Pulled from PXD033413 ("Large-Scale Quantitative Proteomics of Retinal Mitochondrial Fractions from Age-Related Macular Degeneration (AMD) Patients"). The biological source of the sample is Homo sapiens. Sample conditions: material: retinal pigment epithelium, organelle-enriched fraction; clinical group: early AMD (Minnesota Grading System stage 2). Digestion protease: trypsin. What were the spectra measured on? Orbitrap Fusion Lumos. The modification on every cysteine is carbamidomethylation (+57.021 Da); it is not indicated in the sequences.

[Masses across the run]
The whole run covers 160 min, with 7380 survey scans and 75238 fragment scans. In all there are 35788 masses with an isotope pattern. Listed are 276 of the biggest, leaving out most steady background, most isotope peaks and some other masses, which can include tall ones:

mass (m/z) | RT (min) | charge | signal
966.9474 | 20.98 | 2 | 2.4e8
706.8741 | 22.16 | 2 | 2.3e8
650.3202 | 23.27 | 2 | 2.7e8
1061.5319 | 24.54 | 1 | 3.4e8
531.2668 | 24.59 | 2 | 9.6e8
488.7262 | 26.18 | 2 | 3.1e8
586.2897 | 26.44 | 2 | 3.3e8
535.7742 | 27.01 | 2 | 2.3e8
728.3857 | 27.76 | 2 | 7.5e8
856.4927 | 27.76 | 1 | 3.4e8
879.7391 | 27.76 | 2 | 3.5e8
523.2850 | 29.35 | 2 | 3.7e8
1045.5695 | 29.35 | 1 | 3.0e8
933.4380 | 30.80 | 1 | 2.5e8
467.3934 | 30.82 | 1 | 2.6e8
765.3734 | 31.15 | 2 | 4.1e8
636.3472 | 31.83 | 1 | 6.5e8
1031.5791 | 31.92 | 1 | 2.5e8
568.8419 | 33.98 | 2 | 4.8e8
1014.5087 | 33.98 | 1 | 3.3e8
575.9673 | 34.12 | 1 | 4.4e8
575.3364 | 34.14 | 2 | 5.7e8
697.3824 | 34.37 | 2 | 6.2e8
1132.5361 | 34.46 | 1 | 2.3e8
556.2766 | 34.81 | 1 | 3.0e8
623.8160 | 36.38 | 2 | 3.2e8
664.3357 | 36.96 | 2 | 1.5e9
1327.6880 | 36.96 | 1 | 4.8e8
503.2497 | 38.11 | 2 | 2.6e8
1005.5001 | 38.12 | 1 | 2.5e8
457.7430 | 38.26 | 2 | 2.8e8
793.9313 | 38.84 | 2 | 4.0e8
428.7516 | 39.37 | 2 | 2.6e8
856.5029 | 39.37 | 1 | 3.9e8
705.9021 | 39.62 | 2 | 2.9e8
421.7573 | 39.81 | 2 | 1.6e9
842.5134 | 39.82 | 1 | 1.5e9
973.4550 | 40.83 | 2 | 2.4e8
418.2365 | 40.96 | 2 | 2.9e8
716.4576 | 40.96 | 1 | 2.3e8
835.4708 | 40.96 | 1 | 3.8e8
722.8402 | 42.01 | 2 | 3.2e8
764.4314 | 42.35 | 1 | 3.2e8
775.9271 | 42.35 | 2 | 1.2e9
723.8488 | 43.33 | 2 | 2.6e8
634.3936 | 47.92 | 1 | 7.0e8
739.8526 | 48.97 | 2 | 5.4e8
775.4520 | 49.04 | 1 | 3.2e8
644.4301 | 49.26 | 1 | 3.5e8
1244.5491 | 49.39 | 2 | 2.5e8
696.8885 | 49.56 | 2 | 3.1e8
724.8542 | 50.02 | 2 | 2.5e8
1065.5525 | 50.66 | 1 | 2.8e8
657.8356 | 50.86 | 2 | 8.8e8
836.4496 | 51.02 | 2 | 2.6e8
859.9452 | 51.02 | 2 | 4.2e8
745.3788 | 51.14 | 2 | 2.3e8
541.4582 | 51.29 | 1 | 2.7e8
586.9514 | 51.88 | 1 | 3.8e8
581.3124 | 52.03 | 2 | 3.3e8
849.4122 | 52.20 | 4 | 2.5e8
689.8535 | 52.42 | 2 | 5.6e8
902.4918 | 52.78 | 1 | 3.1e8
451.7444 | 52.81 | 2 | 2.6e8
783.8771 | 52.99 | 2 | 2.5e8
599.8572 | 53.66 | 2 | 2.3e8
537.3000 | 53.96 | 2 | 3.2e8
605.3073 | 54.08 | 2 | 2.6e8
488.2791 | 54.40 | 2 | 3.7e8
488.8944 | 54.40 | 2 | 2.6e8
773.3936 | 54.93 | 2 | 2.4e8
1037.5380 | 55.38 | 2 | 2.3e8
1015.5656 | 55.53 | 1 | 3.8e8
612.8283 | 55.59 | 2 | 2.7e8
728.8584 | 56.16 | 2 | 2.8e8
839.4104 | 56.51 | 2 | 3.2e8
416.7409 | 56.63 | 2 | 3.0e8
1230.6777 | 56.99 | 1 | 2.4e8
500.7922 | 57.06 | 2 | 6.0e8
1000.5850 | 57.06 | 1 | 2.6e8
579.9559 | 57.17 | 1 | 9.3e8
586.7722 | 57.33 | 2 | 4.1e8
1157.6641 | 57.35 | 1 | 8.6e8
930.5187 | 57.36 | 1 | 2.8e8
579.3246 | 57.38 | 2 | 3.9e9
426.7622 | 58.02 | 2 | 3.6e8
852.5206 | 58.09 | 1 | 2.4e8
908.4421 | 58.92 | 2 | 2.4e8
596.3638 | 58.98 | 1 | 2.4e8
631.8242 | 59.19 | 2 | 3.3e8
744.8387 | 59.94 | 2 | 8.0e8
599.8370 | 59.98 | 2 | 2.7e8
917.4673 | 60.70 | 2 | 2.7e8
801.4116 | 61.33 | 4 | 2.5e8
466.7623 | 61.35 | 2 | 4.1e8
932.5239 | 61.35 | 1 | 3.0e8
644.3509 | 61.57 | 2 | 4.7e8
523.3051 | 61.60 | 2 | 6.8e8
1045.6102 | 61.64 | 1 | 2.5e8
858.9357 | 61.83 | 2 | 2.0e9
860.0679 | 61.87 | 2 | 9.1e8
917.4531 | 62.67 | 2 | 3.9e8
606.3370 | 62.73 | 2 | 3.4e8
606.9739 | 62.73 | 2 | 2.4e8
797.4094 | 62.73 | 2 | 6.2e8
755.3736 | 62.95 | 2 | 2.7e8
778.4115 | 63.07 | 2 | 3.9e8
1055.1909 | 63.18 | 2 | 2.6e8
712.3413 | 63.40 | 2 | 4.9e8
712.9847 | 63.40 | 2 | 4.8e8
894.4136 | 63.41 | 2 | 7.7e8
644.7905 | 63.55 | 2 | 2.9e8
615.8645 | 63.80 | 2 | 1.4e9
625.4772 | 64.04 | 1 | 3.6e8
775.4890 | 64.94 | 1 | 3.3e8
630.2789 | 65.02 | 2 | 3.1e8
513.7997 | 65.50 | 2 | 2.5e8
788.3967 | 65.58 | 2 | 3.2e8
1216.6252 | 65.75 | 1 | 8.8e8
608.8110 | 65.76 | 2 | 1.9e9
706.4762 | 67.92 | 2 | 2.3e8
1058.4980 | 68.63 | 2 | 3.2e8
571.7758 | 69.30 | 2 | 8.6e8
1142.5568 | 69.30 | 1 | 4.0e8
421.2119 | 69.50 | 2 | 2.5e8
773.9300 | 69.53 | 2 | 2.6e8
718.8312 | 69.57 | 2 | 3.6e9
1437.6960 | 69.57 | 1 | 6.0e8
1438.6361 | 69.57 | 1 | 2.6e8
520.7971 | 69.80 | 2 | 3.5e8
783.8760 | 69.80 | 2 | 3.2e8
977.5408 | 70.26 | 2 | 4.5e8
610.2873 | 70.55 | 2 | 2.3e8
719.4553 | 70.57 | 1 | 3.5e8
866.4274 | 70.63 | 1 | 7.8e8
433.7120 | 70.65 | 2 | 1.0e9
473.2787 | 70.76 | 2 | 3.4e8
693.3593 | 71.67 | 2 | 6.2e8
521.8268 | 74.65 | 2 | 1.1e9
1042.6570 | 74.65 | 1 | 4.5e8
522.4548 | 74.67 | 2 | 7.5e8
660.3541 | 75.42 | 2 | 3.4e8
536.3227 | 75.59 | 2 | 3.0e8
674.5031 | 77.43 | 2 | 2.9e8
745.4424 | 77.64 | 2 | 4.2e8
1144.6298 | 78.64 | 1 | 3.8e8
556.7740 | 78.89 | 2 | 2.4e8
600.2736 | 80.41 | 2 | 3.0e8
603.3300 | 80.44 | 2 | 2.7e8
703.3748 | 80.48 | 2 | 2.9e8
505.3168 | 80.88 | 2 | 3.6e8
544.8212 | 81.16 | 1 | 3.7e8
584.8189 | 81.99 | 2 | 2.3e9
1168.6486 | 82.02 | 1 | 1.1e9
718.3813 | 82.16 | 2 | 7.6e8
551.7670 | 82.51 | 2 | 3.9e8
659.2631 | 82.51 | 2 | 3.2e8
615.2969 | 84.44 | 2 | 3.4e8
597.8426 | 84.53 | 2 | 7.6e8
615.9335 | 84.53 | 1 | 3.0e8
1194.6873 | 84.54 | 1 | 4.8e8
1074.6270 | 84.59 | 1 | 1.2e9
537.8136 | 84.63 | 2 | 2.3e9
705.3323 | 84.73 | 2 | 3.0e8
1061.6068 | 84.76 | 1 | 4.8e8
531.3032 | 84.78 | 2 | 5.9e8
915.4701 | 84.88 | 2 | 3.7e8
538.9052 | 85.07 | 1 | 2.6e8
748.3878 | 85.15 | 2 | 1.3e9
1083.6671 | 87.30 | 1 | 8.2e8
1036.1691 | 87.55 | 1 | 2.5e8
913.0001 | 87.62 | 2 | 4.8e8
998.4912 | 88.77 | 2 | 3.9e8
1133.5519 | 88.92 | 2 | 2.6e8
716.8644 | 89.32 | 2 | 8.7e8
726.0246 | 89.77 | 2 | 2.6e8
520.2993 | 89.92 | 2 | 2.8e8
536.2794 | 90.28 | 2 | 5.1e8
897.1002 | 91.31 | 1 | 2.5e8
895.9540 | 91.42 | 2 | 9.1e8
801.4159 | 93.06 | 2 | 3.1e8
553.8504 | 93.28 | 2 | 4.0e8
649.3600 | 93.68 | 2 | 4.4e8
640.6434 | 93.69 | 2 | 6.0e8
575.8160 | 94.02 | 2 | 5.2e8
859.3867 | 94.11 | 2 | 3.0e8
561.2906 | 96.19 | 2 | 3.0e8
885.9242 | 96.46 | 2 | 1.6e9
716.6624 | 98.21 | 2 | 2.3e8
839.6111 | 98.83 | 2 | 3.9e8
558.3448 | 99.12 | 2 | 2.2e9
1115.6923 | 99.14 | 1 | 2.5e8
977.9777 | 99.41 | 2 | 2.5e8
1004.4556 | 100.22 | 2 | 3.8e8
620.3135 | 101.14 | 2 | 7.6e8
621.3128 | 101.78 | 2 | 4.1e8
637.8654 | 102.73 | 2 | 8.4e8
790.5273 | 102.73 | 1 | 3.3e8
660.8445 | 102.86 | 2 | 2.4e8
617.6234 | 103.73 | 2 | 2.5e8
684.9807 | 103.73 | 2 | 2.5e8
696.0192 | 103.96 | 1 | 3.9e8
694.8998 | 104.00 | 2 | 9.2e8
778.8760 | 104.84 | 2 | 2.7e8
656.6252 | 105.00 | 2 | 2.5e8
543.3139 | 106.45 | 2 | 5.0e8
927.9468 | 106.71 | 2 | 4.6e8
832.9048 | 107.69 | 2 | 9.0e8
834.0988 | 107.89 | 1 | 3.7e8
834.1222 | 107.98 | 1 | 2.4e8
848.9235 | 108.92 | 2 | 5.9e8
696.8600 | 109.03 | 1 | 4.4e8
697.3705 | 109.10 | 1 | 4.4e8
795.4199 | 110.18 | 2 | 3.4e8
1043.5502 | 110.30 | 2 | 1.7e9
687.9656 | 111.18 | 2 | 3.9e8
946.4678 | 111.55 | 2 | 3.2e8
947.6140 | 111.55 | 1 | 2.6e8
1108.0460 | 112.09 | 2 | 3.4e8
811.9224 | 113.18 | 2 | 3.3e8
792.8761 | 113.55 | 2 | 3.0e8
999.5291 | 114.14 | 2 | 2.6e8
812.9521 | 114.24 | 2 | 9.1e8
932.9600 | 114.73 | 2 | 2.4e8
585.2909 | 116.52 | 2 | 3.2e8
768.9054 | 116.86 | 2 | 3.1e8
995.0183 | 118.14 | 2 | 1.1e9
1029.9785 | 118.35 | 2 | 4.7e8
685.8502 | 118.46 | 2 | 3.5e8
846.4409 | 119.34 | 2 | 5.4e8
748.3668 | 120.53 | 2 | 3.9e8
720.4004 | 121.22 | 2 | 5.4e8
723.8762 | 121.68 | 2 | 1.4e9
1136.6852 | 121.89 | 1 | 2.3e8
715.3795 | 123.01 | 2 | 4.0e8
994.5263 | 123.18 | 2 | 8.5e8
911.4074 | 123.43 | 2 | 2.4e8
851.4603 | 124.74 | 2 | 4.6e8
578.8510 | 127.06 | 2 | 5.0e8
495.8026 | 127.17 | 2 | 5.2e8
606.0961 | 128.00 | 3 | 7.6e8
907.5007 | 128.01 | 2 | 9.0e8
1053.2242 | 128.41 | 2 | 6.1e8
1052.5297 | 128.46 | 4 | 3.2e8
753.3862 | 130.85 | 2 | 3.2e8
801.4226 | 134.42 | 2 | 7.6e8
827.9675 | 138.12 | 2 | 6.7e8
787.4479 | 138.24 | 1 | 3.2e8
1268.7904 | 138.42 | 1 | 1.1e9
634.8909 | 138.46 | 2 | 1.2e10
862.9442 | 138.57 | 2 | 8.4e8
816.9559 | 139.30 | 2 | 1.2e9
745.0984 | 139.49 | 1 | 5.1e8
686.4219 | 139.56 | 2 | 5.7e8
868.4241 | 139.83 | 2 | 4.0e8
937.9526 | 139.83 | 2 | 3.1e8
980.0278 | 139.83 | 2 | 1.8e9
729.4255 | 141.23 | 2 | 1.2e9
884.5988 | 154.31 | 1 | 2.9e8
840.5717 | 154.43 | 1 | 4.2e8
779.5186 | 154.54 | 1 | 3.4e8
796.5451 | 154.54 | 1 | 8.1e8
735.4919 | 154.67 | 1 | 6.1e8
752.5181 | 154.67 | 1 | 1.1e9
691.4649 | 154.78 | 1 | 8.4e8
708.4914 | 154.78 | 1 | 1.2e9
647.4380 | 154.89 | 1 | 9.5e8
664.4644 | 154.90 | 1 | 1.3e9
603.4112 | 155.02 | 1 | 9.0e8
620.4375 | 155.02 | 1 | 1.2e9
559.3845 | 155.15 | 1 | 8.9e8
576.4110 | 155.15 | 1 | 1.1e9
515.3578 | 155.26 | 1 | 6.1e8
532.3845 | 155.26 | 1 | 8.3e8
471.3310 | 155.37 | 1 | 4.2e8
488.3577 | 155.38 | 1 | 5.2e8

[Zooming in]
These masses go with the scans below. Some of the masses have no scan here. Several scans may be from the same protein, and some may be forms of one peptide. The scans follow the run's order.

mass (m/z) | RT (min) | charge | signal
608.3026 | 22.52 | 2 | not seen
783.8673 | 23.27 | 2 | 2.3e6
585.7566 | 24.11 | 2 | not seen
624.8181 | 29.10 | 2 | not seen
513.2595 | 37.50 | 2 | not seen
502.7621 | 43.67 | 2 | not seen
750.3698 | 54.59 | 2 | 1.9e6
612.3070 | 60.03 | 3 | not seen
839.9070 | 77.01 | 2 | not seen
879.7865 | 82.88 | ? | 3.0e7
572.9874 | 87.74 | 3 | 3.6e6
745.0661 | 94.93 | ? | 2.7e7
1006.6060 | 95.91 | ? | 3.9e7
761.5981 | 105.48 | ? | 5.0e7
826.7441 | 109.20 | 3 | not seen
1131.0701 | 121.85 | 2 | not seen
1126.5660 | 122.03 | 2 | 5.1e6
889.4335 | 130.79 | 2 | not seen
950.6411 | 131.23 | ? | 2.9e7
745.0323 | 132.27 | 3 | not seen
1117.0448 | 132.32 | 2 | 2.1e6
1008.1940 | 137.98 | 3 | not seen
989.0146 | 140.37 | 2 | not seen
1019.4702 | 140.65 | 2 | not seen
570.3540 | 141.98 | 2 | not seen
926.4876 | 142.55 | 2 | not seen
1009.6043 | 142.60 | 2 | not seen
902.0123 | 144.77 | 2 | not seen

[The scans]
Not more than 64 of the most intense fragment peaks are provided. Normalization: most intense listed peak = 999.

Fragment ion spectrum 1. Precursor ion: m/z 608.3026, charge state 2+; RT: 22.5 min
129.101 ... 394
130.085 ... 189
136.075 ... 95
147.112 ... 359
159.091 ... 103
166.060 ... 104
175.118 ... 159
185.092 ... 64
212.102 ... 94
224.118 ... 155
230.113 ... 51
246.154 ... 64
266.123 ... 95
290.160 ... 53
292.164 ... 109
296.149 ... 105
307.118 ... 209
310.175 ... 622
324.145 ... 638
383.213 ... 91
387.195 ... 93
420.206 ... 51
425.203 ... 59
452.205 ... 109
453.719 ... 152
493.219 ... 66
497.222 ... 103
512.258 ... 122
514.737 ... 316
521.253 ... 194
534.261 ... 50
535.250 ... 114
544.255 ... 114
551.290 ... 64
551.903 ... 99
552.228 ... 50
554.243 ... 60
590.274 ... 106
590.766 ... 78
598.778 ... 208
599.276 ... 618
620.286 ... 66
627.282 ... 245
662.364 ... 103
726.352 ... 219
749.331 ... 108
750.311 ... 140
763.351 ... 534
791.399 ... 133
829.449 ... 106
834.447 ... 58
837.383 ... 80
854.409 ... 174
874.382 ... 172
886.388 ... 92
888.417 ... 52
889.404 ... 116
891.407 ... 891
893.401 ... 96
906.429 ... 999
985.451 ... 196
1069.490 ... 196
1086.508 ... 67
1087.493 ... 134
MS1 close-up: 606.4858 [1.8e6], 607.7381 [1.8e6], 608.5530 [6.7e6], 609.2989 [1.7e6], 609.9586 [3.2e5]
Assigned peaks: y1 (147.112), y2 (310.175), y3 (425.203), y4 (554.243), b4 (534.261), b5 (662.364), b6 (791.399), b7 (906.429), b7++ (453.719), b8 (1069.490), b8++ (535.250), y1-H2O (129.101), y1-NH3 (130.085), y2-H2O (292.164), b7-H2O (888.417), b7-NH3 (889.404), imm. Y (136.075)
First choice: REFTKEDYK
Estimated probability: 0.99

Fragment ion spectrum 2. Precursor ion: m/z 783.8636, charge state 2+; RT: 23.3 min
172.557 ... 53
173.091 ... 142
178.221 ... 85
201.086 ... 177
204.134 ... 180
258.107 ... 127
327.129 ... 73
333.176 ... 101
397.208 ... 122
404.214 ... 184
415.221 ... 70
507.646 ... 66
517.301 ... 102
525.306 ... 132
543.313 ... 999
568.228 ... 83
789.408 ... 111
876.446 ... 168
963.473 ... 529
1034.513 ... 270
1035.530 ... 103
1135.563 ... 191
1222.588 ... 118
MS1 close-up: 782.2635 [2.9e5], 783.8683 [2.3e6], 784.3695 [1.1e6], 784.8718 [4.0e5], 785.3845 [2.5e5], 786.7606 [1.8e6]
Assigned peaks: y2 (204.134), y3 (333.176), y4 (404.214), y5 (517.301), y8 (789.408), y9 (876.446), y10 (963.473), y11 (1034.513), y12 (1135.563), y13 (1222.588), b2 (201.086), b3 (258.107), b4-H2O (327.129), a2 (173.091)
First choice: AEGSSTASSGSQLAEGK
Estimated probability: 0.99

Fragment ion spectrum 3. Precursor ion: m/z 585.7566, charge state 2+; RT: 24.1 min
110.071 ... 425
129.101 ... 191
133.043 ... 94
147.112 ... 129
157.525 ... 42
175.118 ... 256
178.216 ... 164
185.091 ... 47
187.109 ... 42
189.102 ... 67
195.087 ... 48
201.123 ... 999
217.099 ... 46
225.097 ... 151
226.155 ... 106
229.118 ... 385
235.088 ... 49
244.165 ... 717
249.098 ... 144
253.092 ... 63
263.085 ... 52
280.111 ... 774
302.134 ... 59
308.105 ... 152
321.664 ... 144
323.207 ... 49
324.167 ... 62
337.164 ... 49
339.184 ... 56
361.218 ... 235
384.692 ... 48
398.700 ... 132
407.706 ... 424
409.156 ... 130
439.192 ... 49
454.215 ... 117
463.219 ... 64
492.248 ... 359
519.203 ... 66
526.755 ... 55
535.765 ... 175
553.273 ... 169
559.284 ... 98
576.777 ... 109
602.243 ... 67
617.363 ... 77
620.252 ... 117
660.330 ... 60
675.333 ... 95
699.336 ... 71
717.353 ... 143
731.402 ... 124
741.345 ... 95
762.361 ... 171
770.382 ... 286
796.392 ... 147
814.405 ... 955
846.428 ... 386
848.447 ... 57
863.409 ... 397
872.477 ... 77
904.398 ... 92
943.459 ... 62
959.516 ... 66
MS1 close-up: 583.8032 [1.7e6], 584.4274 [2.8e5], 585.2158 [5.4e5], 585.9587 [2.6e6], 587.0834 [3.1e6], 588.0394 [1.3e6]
Assigned peaks: y1 (147.112), y2 (244.165), y7 (675.333), y8 (762.361), y9 (863.409), b2 (308.105), b3 (409.156), y1-H2O (129.101), y2-H2O (226.155), a1 (133.043), a2 (280.111)
First choice: CFTSGTTGDPK
Estimated probability: 0.99

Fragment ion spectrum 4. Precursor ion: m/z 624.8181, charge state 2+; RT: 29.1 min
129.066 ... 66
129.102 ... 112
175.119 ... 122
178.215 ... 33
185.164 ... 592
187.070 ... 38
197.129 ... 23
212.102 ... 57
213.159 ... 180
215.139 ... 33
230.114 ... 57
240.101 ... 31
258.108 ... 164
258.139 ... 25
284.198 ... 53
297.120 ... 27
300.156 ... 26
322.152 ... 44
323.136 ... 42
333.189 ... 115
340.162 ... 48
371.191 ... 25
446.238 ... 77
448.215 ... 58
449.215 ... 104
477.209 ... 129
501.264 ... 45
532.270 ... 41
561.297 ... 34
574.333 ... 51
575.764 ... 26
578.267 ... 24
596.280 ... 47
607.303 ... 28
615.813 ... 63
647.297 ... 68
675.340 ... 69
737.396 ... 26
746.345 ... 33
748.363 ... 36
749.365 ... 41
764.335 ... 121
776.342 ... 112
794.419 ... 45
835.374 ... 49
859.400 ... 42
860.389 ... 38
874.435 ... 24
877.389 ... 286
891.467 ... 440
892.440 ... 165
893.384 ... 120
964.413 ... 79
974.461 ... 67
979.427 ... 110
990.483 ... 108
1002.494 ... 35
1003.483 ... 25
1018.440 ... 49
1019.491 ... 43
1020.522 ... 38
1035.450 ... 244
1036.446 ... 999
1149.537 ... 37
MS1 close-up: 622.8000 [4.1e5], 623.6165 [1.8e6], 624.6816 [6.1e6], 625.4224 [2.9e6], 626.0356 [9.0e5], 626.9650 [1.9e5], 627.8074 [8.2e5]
Assigned peaks: y1 (175.119), y5 (574.333), y6 (737.396), y7 (794.419), y8 (891.467), y8++ (446.238), b2 (230.114), b7 (746.345), b8 (860.389), y8-NH3 (874.435), y9-NH3 (1002.494), y9-H2O++ (501.264), b2-H2O (212.102), b3-H2O (340.162), p-H2O++ (615.813)
First choice: QTQPGYANTLR
Estimated probability: 0.99

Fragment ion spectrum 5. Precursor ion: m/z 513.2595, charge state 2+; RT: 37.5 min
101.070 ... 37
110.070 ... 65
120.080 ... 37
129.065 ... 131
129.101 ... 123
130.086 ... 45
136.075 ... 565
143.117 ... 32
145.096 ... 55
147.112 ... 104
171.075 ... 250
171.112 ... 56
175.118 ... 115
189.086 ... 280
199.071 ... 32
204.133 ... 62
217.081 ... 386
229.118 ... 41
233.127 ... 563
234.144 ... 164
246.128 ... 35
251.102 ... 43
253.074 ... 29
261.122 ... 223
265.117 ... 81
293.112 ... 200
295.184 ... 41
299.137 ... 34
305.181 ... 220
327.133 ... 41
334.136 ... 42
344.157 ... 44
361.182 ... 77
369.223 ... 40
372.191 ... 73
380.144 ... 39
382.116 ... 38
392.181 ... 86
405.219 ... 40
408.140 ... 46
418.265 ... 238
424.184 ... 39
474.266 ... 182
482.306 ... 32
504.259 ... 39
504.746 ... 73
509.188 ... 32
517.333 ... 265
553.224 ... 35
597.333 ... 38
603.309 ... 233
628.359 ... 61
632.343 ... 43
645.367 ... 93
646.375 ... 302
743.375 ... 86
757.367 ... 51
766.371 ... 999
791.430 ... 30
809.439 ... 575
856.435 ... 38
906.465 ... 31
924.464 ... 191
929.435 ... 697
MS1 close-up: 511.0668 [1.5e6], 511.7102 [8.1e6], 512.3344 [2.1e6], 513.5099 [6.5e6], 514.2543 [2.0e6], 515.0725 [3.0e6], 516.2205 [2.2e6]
Assigned peaks: y1 (147.112), y2 (234.144), y3 (305.181), y4 (418.265), y5 (517.333), y6 (646.375), y7 (809.439), y7++ (405.219), y8 (924.464), b2 (217.081), b3 (380.144), b4 (509.188), y1-H2O (129.101), y1-NH3 (130.086), y6-H2O (628.359), y7-H2O (791.430), b2-H2O (199.071), a2 (189.086), p-H2O++ (504.259), p-NH3++ (504.746), EV internal (229.118), YE-CO internal (265.117), YE internal (293.112), YEV internal (392.181), DYE internal (408.140), imm. Y (136.075)
First choice: TDYEVLASK
Estimated probability: 0.99

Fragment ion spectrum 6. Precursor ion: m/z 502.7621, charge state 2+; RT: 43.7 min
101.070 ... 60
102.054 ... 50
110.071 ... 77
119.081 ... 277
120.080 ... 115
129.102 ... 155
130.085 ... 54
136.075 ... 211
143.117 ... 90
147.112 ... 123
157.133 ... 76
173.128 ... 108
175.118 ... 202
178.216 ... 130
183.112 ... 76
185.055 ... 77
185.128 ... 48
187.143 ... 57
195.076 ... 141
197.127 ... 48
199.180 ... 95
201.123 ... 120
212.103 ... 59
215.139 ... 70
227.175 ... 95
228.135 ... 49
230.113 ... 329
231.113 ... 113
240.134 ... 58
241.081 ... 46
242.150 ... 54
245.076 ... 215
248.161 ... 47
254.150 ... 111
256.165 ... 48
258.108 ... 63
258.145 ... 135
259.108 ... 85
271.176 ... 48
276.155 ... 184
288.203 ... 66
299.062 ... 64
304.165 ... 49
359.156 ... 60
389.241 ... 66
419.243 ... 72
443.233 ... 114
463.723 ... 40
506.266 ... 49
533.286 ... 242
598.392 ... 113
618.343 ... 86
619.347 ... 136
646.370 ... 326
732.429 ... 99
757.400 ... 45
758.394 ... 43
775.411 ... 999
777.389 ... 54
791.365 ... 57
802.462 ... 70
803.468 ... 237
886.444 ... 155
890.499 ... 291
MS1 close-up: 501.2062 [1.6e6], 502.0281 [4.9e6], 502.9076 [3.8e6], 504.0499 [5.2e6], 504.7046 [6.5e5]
Assigned peaks: y1 (175.118), y2 (288.203), y3 (419.243), y4 (533.286), y5 (646.370), y6 (775.411), b2 (230.113), b3 (359.156), y2-NH3 (271.176), y6-H2O (757.400), y7-NH3 (886.444), y7-H2O++ (443.233), b2-H2O (212.103), imm. Q (101.070), imm. E (102.054)
First choice: TQELNMLR
Estimated probability: 0.99

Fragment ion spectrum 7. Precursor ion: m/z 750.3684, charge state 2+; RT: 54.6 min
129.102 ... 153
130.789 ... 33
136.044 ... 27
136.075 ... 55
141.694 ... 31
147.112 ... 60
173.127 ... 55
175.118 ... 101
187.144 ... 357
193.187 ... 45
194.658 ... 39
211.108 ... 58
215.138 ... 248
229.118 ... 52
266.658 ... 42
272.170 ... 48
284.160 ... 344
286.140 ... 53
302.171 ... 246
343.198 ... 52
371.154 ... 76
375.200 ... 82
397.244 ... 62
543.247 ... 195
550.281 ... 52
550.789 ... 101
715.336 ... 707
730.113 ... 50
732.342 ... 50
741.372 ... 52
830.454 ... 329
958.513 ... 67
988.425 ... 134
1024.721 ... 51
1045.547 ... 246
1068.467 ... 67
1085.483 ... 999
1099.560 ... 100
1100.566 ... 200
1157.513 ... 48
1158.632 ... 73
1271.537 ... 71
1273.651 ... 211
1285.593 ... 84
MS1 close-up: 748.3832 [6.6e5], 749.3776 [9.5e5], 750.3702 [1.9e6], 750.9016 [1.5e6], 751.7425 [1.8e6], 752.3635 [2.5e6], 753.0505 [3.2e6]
Assigned peaks: y1 (175.118), y3 (375.200), y6 (715.336), y9 (988.425), y10 (1085.483), y10++ (543.247), y12 (1285.593), b2 (215.138), b3 (302.171), y10-NH3 (1068.467), b3-H2O (284.160), b4-H2O (397.244), a2 (187.144), p-H2O++ (741.372), PGTD internal (371.154)
First choice: TISLPGTDPQDAER
Estimated probability: 0.99

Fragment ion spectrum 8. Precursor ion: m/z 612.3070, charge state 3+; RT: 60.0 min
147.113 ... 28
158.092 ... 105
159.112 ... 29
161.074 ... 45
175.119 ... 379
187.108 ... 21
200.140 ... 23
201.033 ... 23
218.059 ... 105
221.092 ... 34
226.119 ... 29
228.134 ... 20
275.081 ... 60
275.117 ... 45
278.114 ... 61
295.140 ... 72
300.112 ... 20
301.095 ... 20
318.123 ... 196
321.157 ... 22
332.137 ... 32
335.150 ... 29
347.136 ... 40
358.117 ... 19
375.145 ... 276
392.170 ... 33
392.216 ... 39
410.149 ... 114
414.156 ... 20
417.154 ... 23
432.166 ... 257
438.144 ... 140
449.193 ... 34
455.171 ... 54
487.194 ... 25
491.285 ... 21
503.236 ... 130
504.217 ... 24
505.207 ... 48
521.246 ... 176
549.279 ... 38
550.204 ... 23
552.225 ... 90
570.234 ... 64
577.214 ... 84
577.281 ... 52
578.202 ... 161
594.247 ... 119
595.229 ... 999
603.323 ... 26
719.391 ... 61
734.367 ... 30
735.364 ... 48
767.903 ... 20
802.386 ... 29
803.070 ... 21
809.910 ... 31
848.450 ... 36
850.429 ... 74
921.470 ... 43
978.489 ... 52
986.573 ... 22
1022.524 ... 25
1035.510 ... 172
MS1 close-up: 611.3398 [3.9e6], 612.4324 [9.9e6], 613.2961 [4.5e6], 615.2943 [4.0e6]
Assigned peaks: none
First choice: no reliable match
Seems to contain ions of: GMGGAMDLVSSAK, 2+, precursor 612.29. Ions: y1 (147.113), y4 (392.216), y5 (491.285), y7 (719.391), y8 (850.429), y9 (921.470), y10 (978.489), y11 (1035.510)

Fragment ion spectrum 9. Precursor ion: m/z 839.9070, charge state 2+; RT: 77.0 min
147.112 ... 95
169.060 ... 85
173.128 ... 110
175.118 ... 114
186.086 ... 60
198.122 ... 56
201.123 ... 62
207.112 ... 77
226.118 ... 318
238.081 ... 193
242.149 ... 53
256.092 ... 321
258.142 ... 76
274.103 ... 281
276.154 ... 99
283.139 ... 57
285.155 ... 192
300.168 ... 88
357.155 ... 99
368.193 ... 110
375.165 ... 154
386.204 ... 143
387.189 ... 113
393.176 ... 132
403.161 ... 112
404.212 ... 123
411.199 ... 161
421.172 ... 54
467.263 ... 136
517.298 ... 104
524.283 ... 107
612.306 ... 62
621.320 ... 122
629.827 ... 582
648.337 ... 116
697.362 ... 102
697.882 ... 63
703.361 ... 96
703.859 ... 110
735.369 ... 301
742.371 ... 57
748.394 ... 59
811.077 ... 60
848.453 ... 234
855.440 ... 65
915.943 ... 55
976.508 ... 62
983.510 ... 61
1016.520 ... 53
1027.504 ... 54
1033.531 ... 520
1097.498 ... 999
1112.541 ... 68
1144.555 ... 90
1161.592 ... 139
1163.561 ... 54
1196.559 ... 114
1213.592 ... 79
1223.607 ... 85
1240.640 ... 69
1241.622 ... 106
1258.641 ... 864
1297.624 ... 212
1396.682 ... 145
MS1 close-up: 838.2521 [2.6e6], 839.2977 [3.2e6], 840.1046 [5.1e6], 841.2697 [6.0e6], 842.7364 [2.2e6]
Assigned peaks: y1 (147.112), y2 (276.154), y3 (404.212), y4 (517.298), y5 (648.337), y6 (735.369), y7 (848.453), y8 (976.508), y9 (1033.531), y10 (1161.592), y11 (1258.641), y11++ (629.827), y12++ (703.361), b3 (274.103), b4 (421.172), y2-H2O (258.142), y3-H2O (386.204), y3-NH3 (387.189), y10-NH3 (1144.555), y11-H2O (1240.640), y11-NH3 (1241.622), y11-NH3++ (621.320), b2-H2O (169.060), b3-H2O (256.092), b4-H2O (403.161), a4 (393.176), LS-CO internal (173.128), QG internal (186.086), PQ-CO internal (198.122), LS internal (201.123), PQ internal (226.118), QL internal (242.149), PQG internal (283.139), PQGQ internal (411.199), PQGQL internal (524.283), y12++ M+1 (703.859)
First choice: EGSFPQGQLSMLQEK
Estimated probability: 0.99

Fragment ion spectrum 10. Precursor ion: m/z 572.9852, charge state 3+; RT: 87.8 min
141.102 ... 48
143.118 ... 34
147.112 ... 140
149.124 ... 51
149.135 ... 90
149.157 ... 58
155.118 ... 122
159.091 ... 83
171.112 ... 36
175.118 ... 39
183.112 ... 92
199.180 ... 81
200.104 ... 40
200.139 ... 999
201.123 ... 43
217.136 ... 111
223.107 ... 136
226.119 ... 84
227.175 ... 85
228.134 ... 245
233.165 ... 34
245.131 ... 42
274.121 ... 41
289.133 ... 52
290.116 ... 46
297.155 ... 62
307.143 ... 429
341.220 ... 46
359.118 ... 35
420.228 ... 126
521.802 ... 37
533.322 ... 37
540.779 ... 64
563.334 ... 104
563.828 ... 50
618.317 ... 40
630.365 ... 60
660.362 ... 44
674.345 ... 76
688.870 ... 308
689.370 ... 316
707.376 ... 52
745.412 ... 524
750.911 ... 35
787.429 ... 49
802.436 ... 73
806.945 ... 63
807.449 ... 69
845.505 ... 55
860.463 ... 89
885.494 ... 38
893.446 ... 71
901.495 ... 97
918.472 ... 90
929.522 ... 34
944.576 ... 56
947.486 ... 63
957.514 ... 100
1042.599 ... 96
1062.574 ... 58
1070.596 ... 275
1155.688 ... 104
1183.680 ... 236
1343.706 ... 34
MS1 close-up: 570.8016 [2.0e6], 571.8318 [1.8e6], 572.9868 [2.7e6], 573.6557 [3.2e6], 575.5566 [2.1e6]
Assigned peaks: y1 (147.112), y2 (307.143), y3 (420.228), y5 (630.365), y8 (1062.574), y11++ (660.362), y12++ (688.870), y13++ (745.412), b2 (228.134), b3 (341.220), b8 (802.436), y2-H2O (289.133), y2-NH3 (290.116), a2 (200.139), LG-CO internal (143.118), LG internal (171.112), TV-H2O internal (183.112), IL-CO internal (199.180), TV internal (201.123), IL internal (227.175), IC internal (274.121), y12++ M+1 (689.370)
First choice: NILGGTVFREPIICK
Estimated probability: 0.99

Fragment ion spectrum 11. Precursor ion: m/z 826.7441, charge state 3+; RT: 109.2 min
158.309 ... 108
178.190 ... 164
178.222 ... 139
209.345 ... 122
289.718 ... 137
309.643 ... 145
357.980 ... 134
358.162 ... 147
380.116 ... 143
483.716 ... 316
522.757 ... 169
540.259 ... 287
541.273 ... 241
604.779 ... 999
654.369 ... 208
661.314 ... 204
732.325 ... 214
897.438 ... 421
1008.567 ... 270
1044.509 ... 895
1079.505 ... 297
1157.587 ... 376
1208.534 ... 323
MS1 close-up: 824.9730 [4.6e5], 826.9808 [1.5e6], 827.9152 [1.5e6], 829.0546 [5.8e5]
Assigned peaks: y5 (541.273), y8 (897.438), y9 (1044.509), y9++ (522.757), y10 (1157.587), b7 (732.325), b9++ (483.716), b10 (1079.505), b10++ (540.259), b11 (1208.534), b11++ (604.779), b12++ (661.314)
First choice: SAPHMHAYALELLFDQLHEGAK
Estimated probability: 0.90

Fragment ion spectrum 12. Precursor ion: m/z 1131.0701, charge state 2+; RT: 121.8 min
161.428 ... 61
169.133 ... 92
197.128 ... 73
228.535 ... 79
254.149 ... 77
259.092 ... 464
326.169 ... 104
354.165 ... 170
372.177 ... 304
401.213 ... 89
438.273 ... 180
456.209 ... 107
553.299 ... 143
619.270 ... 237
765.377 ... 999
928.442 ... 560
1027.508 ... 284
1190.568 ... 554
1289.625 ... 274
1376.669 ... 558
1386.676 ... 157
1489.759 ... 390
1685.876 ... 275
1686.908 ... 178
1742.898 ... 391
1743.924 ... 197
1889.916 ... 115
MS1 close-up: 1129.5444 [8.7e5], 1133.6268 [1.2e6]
Assigned peaks: y3 (438.273), y4 (553.299), y6 (765.377), y7 (928.442), y8 (1027.508), y9 (1190.568), y10 (1289.625), y11 (1376.669), y12 (1489.759), y14 (1685.876), y15 (1742.898), b2 (259.092), b3 (372.177), b3-H2O (354.165), PV-CO internal (169.133), PV internal (197.128), GPV internal (254.149), PDDK internal (456.209), PDDKY internal (619.270)
First choice: EEIFGPVLSVYVYPDDKYK
Estimated probability: 0.99

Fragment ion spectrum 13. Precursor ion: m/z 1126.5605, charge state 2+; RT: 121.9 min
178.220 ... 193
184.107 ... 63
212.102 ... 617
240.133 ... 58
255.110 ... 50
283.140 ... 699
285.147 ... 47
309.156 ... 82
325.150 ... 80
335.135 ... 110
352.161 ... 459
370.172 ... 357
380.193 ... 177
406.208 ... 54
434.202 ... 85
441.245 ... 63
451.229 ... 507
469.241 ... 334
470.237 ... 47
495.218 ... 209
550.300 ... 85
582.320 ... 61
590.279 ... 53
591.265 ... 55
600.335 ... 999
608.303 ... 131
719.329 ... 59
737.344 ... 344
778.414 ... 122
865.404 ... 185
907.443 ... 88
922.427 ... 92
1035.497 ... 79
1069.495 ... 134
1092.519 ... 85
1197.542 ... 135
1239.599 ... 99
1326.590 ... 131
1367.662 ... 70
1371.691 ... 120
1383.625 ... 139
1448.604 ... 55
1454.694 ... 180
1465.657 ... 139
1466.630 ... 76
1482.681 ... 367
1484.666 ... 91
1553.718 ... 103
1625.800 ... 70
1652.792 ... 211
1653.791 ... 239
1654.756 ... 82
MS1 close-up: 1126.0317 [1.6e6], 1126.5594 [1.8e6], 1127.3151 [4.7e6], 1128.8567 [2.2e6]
Assigned peaks: y6 (600.335), b6 (550.300), b8 (778.414), b9 (907.443), b10 (1035.497), b11 (1092.519), b12 (1239.599), b13 (1367.662), b15 (1553.718), b16 (1652.792), y6-H2O (582.320), PNA internal (283.140), PPN internal (309.156), PNAS internal (370.172), APPN internal (380.193), PNASV internal (469.241), PPNAD internal (495.218), PPNADL internal (608.303), b16 M+1 (1653.791)
First choice: VAPPNADLEQGFQEGVPNASVI
Estimated probability: 0.90

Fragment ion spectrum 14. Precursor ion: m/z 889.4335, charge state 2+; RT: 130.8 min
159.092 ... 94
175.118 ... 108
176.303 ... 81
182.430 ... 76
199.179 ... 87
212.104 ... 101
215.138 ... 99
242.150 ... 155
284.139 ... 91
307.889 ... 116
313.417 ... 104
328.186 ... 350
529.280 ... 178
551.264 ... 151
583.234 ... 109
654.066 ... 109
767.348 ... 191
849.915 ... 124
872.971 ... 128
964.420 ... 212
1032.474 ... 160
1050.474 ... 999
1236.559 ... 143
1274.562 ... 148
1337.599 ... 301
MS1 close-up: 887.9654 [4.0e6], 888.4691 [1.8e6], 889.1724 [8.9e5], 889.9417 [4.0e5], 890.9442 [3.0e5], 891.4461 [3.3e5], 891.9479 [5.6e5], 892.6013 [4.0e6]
Assigned peaks: y5 (551.264), y7 (767.348), y9 (1050.474), y10 (1236.559), y11 (1337.599), b3 (328.186), y9-H2O (1032.474), IT internal (215.138), WP internal (284.139), imm. W (159.092)
First choice: VDLITWPWSETSSEK
Estimated probability: 0.90

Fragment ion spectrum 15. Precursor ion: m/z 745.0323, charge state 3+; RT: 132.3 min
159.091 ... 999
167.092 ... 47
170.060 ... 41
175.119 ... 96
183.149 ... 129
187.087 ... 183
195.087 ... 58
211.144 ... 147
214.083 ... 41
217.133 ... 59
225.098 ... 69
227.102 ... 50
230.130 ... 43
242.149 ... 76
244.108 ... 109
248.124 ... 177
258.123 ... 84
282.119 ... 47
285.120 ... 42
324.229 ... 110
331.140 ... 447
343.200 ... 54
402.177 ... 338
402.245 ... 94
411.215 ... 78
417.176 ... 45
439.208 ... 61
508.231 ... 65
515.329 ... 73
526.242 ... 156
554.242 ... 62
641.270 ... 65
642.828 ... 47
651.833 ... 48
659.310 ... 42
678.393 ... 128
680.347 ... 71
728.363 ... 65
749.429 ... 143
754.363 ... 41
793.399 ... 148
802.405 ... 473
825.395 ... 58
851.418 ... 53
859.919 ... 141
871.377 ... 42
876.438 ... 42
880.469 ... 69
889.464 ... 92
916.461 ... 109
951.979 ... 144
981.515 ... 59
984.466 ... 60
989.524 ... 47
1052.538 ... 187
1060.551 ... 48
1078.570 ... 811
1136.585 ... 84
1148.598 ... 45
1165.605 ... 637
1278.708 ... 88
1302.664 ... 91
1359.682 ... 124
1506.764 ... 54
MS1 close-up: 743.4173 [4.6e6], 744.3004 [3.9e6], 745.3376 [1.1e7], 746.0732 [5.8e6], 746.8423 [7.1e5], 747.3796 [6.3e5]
Assigned peaks: y1 (175.119), y3 (402.245), y4 (515.329), y5 (678.393), y6 (749.429), y7 (880.469), y8 (981.515), y9 (1078.570), y10 (1165.605), y11 (1302.664), y11++ (651.833), y12 (1359.682), y12++ (680.347), y13 (1506.764), y14++ (802.405), y15++ (859.919), y16++ (916.461), y17++ (951.979), b3 (331.140), b4 (402.177), y9-H2O (1060.551), y11-H2O++ (642.828), y14-H2O++ (793.399), GH-CO internal (167.092), GH internal (195.087), HS internal (225.098), WA-CO internal (230.130), GW internal (244.108), WA internal (258.123), GHS internal (282.119), DPFG internal (417.176), PFGH internal (439.208), PFGHS internal (526.242), imm. W (159.091)
First choice: SGWAIDPFGHSPTMAYLLNR
Estimated probability: 0.99

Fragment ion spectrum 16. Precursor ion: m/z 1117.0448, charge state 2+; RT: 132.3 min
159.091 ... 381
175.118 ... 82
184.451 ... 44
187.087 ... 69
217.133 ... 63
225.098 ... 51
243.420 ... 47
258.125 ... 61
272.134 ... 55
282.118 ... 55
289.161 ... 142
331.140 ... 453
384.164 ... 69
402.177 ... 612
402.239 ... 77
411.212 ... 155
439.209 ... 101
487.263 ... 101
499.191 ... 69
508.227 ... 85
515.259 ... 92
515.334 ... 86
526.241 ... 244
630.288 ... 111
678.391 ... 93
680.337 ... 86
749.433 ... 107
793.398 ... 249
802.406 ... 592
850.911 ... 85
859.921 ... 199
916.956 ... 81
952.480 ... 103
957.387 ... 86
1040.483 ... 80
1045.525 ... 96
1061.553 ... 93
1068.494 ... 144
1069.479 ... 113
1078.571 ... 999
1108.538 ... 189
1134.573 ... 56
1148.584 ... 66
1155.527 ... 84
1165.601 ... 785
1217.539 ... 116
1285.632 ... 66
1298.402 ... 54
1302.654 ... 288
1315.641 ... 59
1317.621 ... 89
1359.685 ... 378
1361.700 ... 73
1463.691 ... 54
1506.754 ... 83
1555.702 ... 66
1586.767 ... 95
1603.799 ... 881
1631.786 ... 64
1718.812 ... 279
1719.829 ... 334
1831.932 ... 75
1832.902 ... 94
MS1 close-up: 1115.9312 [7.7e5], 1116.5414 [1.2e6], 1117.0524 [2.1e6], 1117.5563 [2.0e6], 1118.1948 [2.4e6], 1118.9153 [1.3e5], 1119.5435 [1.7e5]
Same neutral mass as scan 15, in a different charge state and at about the same time. Recurring here: that scan's y9, y10, y11, y12, y12++, y13, y14++ and y15++.
Assigned peaks: y1 (175.118), y2 (289.161), y3 (402.239), y4 (515.334), y5 (678.391), y6 (749.433), y9 (1078.571), y10 (1165.601), y11 (1302.654), y12 (1359.685), y12++ (680.337), y13 (1506.754), y14 (1603.799), y14++ (802.406), y15 (1718.812), y15++ (859.921), y16 (1831.932), b3 (331.140), b4 (402.177), b5 (515.259), b6 (630.288), b10 (1068.494), b11 (1155.527), b15 (1555.702), y2-NH3 (272.134), y9-NH3 (1061.553), y10-NH3 (1148.584), y11-NH3 (1285.632), y14-NH3 (1586.767), y14-H2O++ (793.398), y15-H2O++ (850.911), b4-H2O (384.164), a5 (487.263), p-NH3++ (1108.538), HS internal (225.098), WA internal (258.125), GHS internal (282.118), PFGH internal (439.209), PFGHS internal (526.241), imm. W (159.091), y15 M+1 (1719.829)
First choice: SGWAIDPFGHSPTMAYLLNR
Estimated probability: 0.99

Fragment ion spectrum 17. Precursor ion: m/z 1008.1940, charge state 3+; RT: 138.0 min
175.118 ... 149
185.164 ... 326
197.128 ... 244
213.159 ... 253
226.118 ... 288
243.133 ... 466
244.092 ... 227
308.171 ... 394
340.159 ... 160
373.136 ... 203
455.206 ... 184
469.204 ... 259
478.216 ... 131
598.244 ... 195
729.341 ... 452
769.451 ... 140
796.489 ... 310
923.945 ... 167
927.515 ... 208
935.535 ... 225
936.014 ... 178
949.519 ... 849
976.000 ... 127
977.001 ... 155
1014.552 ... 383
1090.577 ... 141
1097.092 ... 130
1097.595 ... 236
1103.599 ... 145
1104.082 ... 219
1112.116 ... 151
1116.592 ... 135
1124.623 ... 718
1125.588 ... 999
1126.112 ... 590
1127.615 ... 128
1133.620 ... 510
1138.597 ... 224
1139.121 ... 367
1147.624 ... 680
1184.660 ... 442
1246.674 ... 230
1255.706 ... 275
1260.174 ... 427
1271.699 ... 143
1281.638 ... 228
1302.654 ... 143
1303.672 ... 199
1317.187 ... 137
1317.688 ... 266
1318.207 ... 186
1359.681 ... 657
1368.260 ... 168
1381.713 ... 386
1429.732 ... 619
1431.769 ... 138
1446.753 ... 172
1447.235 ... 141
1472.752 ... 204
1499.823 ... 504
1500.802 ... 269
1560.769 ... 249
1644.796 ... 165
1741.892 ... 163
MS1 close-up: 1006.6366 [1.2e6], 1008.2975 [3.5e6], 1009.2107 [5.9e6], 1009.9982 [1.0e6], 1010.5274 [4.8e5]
Assigned peaks: y6 (729.341), y11 (1281.638), b2 (213.159), b10 (1124.623), b11 (1271.699), b13 (1499.823), b16++ (949.519), b19++ (1097.092), b20++ (1147.624), b22++ (1260.174), b23++ (1317.187), b24++ (1381.713), y2-H2O (243.133), b20-H2O++ (1138.597), b20-NH3++ (1139.121), a2 (185.164), PQN internal (340.159), NEE internal (373.136), PQNE internal (469.204), PQNEE internal (598.244), b19++ M+1 (1097.595), b23++ M+1 (1317.688)
First choice: VLTLSERPLDFLDLERPPTTPQNEEI
Estimated probability: 0.90

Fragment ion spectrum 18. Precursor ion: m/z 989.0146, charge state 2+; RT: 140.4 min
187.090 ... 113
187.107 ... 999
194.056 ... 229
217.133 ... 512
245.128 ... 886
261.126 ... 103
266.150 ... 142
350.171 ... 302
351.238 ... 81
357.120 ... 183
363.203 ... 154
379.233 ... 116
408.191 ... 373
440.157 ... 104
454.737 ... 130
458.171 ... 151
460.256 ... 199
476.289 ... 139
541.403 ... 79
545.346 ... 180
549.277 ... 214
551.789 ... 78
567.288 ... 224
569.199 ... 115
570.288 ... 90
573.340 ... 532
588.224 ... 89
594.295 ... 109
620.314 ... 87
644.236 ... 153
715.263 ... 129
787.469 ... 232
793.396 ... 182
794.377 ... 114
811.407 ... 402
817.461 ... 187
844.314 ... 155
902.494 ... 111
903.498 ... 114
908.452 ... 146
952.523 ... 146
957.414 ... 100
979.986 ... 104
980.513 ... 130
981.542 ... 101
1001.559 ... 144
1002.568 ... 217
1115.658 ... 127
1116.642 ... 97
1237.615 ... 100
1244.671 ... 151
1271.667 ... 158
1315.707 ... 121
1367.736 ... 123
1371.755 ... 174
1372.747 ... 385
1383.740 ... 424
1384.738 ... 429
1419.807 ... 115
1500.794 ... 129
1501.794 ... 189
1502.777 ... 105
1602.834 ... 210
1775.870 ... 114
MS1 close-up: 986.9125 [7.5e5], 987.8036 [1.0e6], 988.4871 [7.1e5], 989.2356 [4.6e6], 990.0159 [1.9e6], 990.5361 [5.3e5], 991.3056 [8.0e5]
Assigned peaks: y2 (187.107), y3 (350.171), y5 (594.295), b5 (567.288), b7 (811.407), b8 (908.452), b10++ (551.789), b13 (1383.740), b5-H2O (549.277), b7-H2O (793.396), b7-NH3 (794.377), PPA internal (266.150), PPPA internal (363.203), PPAL internal (379.233), PFY internal (408.191), PPPPA internal (460.256), PPPAL internal (476.289), PPPPAL internal (573.340), b13 M+1 (1384.738)
First choice: QSHTLPFPPPPALPFYPA
Estimated probability: 0.90

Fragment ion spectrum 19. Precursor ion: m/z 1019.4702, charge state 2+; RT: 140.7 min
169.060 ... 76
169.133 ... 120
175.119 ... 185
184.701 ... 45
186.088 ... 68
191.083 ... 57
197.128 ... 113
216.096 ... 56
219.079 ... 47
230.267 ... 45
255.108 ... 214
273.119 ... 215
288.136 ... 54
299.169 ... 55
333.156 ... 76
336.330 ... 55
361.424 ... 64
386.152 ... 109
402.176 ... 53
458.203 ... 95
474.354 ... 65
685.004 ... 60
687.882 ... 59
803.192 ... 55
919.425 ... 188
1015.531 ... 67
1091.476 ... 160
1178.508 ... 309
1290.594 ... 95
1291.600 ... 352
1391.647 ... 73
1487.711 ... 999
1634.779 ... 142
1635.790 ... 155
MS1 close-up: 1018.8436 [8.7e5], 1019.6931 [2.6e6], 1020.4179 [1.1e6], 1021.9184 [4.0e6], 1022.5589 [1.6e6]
Assigned peaks: y1 (175.119), y7 (919.425), y9 (1091.476), y10 (1178.508), y11 (1291.600), y13 (1487.711), y14 (1634.779), b2 (186.088), b3 (273.119), b2-NH3 (169.060), b3-H2O (255.108), b4-H2O (386.152), PV-CO internal (169.133), SM-CO internal (191.083), PV internal (197.128), QS internal (216.096), SM internal (219.079), y14 M+1 (1635.790)
First choice: GQSMFPVLSGDFFTYADR
Estimated probability: 0.99

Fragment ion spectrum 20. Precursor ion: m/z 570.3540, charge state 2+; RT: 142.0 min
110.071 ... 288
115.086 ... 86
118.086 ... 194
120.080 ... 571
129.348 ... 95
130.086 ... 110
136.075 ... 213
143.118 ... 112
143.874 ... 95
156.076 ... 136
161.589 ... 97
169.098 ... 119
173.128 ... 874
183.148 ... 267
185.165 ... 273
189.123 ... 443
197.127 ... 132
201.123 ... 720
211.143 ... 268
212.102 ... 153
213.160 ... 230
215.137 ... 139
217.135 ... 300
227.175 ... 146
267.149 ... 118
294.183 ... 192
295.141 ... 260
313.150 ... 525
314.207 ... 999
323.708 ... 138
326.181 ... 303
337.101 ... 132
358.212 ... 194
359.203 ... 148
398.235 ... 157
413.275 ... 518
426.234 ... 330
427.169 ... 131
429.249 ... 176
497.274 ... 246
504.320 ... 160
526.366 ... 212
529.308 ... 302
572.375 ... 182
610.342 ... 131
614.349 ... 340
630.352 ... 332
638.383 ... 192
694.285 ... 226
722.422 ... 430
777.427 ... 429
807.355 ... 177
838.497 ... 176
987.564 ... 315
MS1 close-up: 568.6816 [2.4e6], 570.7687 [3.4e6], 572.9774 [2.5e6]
Assigned peaks: y1 (118.086), y2 (189.123), y6 (614.349), b2 (201.123), b3 (314.207), b4 (413.275), b8 (838.497), a2 (173.128), PNT-H2O internal (295.141), PNT internal (313.150), IPNT internal (426.234), PNTLA internal (497.274)
First choice: SLLVIPNTLAV
Estimated probability: 0.99

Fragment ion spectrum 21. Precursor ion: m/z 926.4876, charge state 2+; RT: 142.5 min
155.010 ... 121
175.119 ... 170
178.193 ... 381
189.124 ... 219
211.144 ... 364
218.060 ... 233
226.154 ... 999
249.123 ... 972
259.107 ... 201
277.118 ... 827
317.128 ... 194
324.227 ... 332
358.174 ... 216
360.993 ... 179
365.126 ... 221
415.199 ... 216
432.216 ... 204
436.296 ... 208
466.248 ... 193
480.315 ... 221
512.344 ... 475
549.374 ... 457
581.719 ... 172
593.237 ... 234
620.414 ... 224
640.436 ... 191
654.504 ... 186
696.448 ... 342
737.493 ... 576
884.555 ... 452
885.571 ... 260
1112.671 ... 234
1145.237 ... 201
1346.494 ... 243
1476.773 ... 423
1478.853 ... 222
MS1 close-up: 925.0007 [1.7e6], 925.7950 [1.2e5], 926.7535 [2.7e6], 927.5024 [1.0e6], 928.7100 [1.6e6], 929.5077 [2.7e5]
Assigned peaks: y2 (189.124), y5 (512.344), y6 (640.436), y7 (737.493), y8 (884.555), y10 (1112.671), y13 (1476.773), b2 (277.118), b5 (593.237), b2-H2O (259.107), b3-H2O (358.174), b4-H2O (415.199), a2 (249.123), PL internal (211.144), GC internal (218.060), PK internal (226.154), VGC internal (317.128), PLI internal (324.227), GCF internal (365.126), PKPLI internal (549.374), PKPLIA internal (620.414)
First choice: EFVGCFIDFPKPLIAV
Estimated probability: 0.99

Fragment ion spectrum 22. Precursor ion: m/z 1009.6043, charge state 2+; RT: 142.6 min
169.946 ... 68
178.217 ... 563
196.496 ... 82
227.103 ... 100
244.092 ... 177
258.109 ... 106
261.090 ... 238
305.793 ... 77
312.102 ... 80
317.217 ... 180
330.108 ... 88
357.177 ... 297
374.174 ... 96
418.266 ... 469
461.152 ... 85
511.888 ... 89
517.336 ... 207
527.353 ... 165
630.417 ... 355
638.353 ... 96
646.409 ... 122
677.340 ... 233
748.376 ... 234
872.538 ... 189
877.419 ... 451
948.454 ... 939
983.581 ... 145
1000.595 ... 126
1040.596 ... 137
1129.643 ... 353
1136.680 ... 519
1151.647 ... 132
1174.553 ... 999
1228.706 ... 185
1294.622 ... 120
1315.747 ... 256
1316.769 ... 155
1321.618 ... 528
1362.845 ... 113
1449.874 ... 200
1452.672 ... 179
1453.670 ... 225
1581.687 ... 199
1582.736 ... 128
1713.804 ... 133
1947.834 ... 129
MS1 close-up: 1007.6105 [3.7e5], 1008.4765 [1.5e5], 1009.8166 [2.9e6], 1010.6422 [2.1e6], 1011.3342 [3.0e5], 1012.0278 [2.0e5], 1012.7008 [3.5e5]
Assigned peaks: y3 (317.217), y5 (527.353), y10 (1136.680), y12 (1362.845), y13 (1449.874), b2 (244.092), b3 (357.177), b6-H2O (638.353), p-H2O++ (1000.595)
First choice: QDLVISLLPYVLHPLVAK
Estimated probability: 0.90

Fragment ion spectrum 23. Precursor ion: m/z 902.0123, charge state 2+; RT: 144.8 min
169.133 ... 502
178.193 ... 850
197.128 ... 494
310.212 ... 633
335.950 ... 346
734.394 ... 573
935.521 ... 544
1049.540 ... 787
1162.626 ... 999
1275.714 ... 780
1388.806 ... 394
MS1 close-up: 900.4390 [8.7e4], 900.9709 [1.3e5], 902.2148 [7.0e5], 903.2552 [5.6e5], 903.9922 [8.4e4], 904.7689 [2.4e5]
Assigned peaks: y5 (734.394), y8 (1049.540), y9 (1162.626), y10 (1275.714), y11 (1388.806), PV-CO internal (169.133), PV internal (197.128), PVL internal (310.212)
First choice: AFPVLLLDTVPWYLR
Estimated probability: 0.90

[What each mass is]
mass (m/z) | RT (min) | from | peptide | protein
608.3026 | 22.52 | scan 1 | REFTKEDYK | UBXN4
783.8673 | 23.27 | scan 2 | AEGSSTASSGSQLAEGK | FAM120A
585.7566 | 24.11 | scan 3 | CFTSGTTGDPK | ACSL5
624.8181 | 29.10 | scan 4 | QTQPGYANTLR | SLC25A3 (or a close relative)
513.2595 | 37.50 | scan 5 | TDYEVLASK | DGKE
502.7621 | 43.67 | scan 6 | TQELNMLR | GRIPAP1
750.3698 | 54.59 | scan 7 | TISLPGTDPQDAER | TMEM115
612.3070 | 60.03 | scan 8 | not assigned | -
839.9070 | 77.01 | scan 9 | EGSFPQGQLSMLQEK | MAN2A1
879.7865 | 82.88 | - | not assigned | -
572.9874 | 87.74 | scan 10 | NILGGTVFREPIICK | IDH2
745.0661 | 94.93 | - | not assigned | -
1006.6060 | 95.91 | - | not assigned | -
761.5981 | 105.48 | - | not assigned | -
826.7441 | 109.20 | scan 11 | SAPHMHAYALELLFDQLHEGAK | PCMT1
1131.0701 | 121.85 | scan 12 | EEIFGPVLSVYVYPDDKYK | ALDH4A1
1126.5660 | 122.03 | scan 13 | VAPPNADLEQGFQEGVPNASVI | MFF
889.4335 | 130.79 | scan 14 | VDLITWPWSETSSEK | IMPG2
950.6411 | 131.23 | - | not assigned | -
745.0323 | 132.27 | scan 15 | SGWAIDPFGHSPTMAYLLNR | MAN2A1
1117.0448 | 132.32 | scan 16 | SGWAIDPFGHSPTMAYLLNR | MAN2A1
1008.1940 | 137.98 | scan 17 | VLTLSERPLDFLDLERPPTTPQNEEI | MFF
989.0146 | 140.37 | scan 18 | QSHTLPFPPPPALPFYPA | FAM120A
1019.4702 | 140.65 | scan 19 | GQSMFPVLSGDFFTYADR | MAN2A1
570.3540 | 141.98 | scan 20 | SLLVIPNTLAV | TCP1
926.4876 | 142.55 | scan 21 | EFVGCFIDFPKPLIAV | ECI2
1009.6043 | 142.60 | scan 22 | QDLVISLLPYVLHPLVAK | AASS
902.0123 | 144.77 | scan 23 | AFPVLLLDTVPWYLR | PIGT

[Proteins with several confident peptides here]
- Scans 2 and 18: 2 peptides of Constitutive coactivator of PPAR-gamma-like protein 1 (FAM120A, Q9NZB2). These scans cover residues 503-519 and 851-868 of its 1118 residues.
- Scans 9, 15, 16 and 19: 3 peptides of Alpha-mannosidase 2 (MAN2A1, Q16706). These scans cover residues 40-54, 284-303 and 482-499 of its 1144 residues.
- Scans 13 and 17: 2 peptides of Mitochondrial fission factor (MFF, Q9GZY8). These scans cover residues 55-76 and 119-144 of its 342 residues.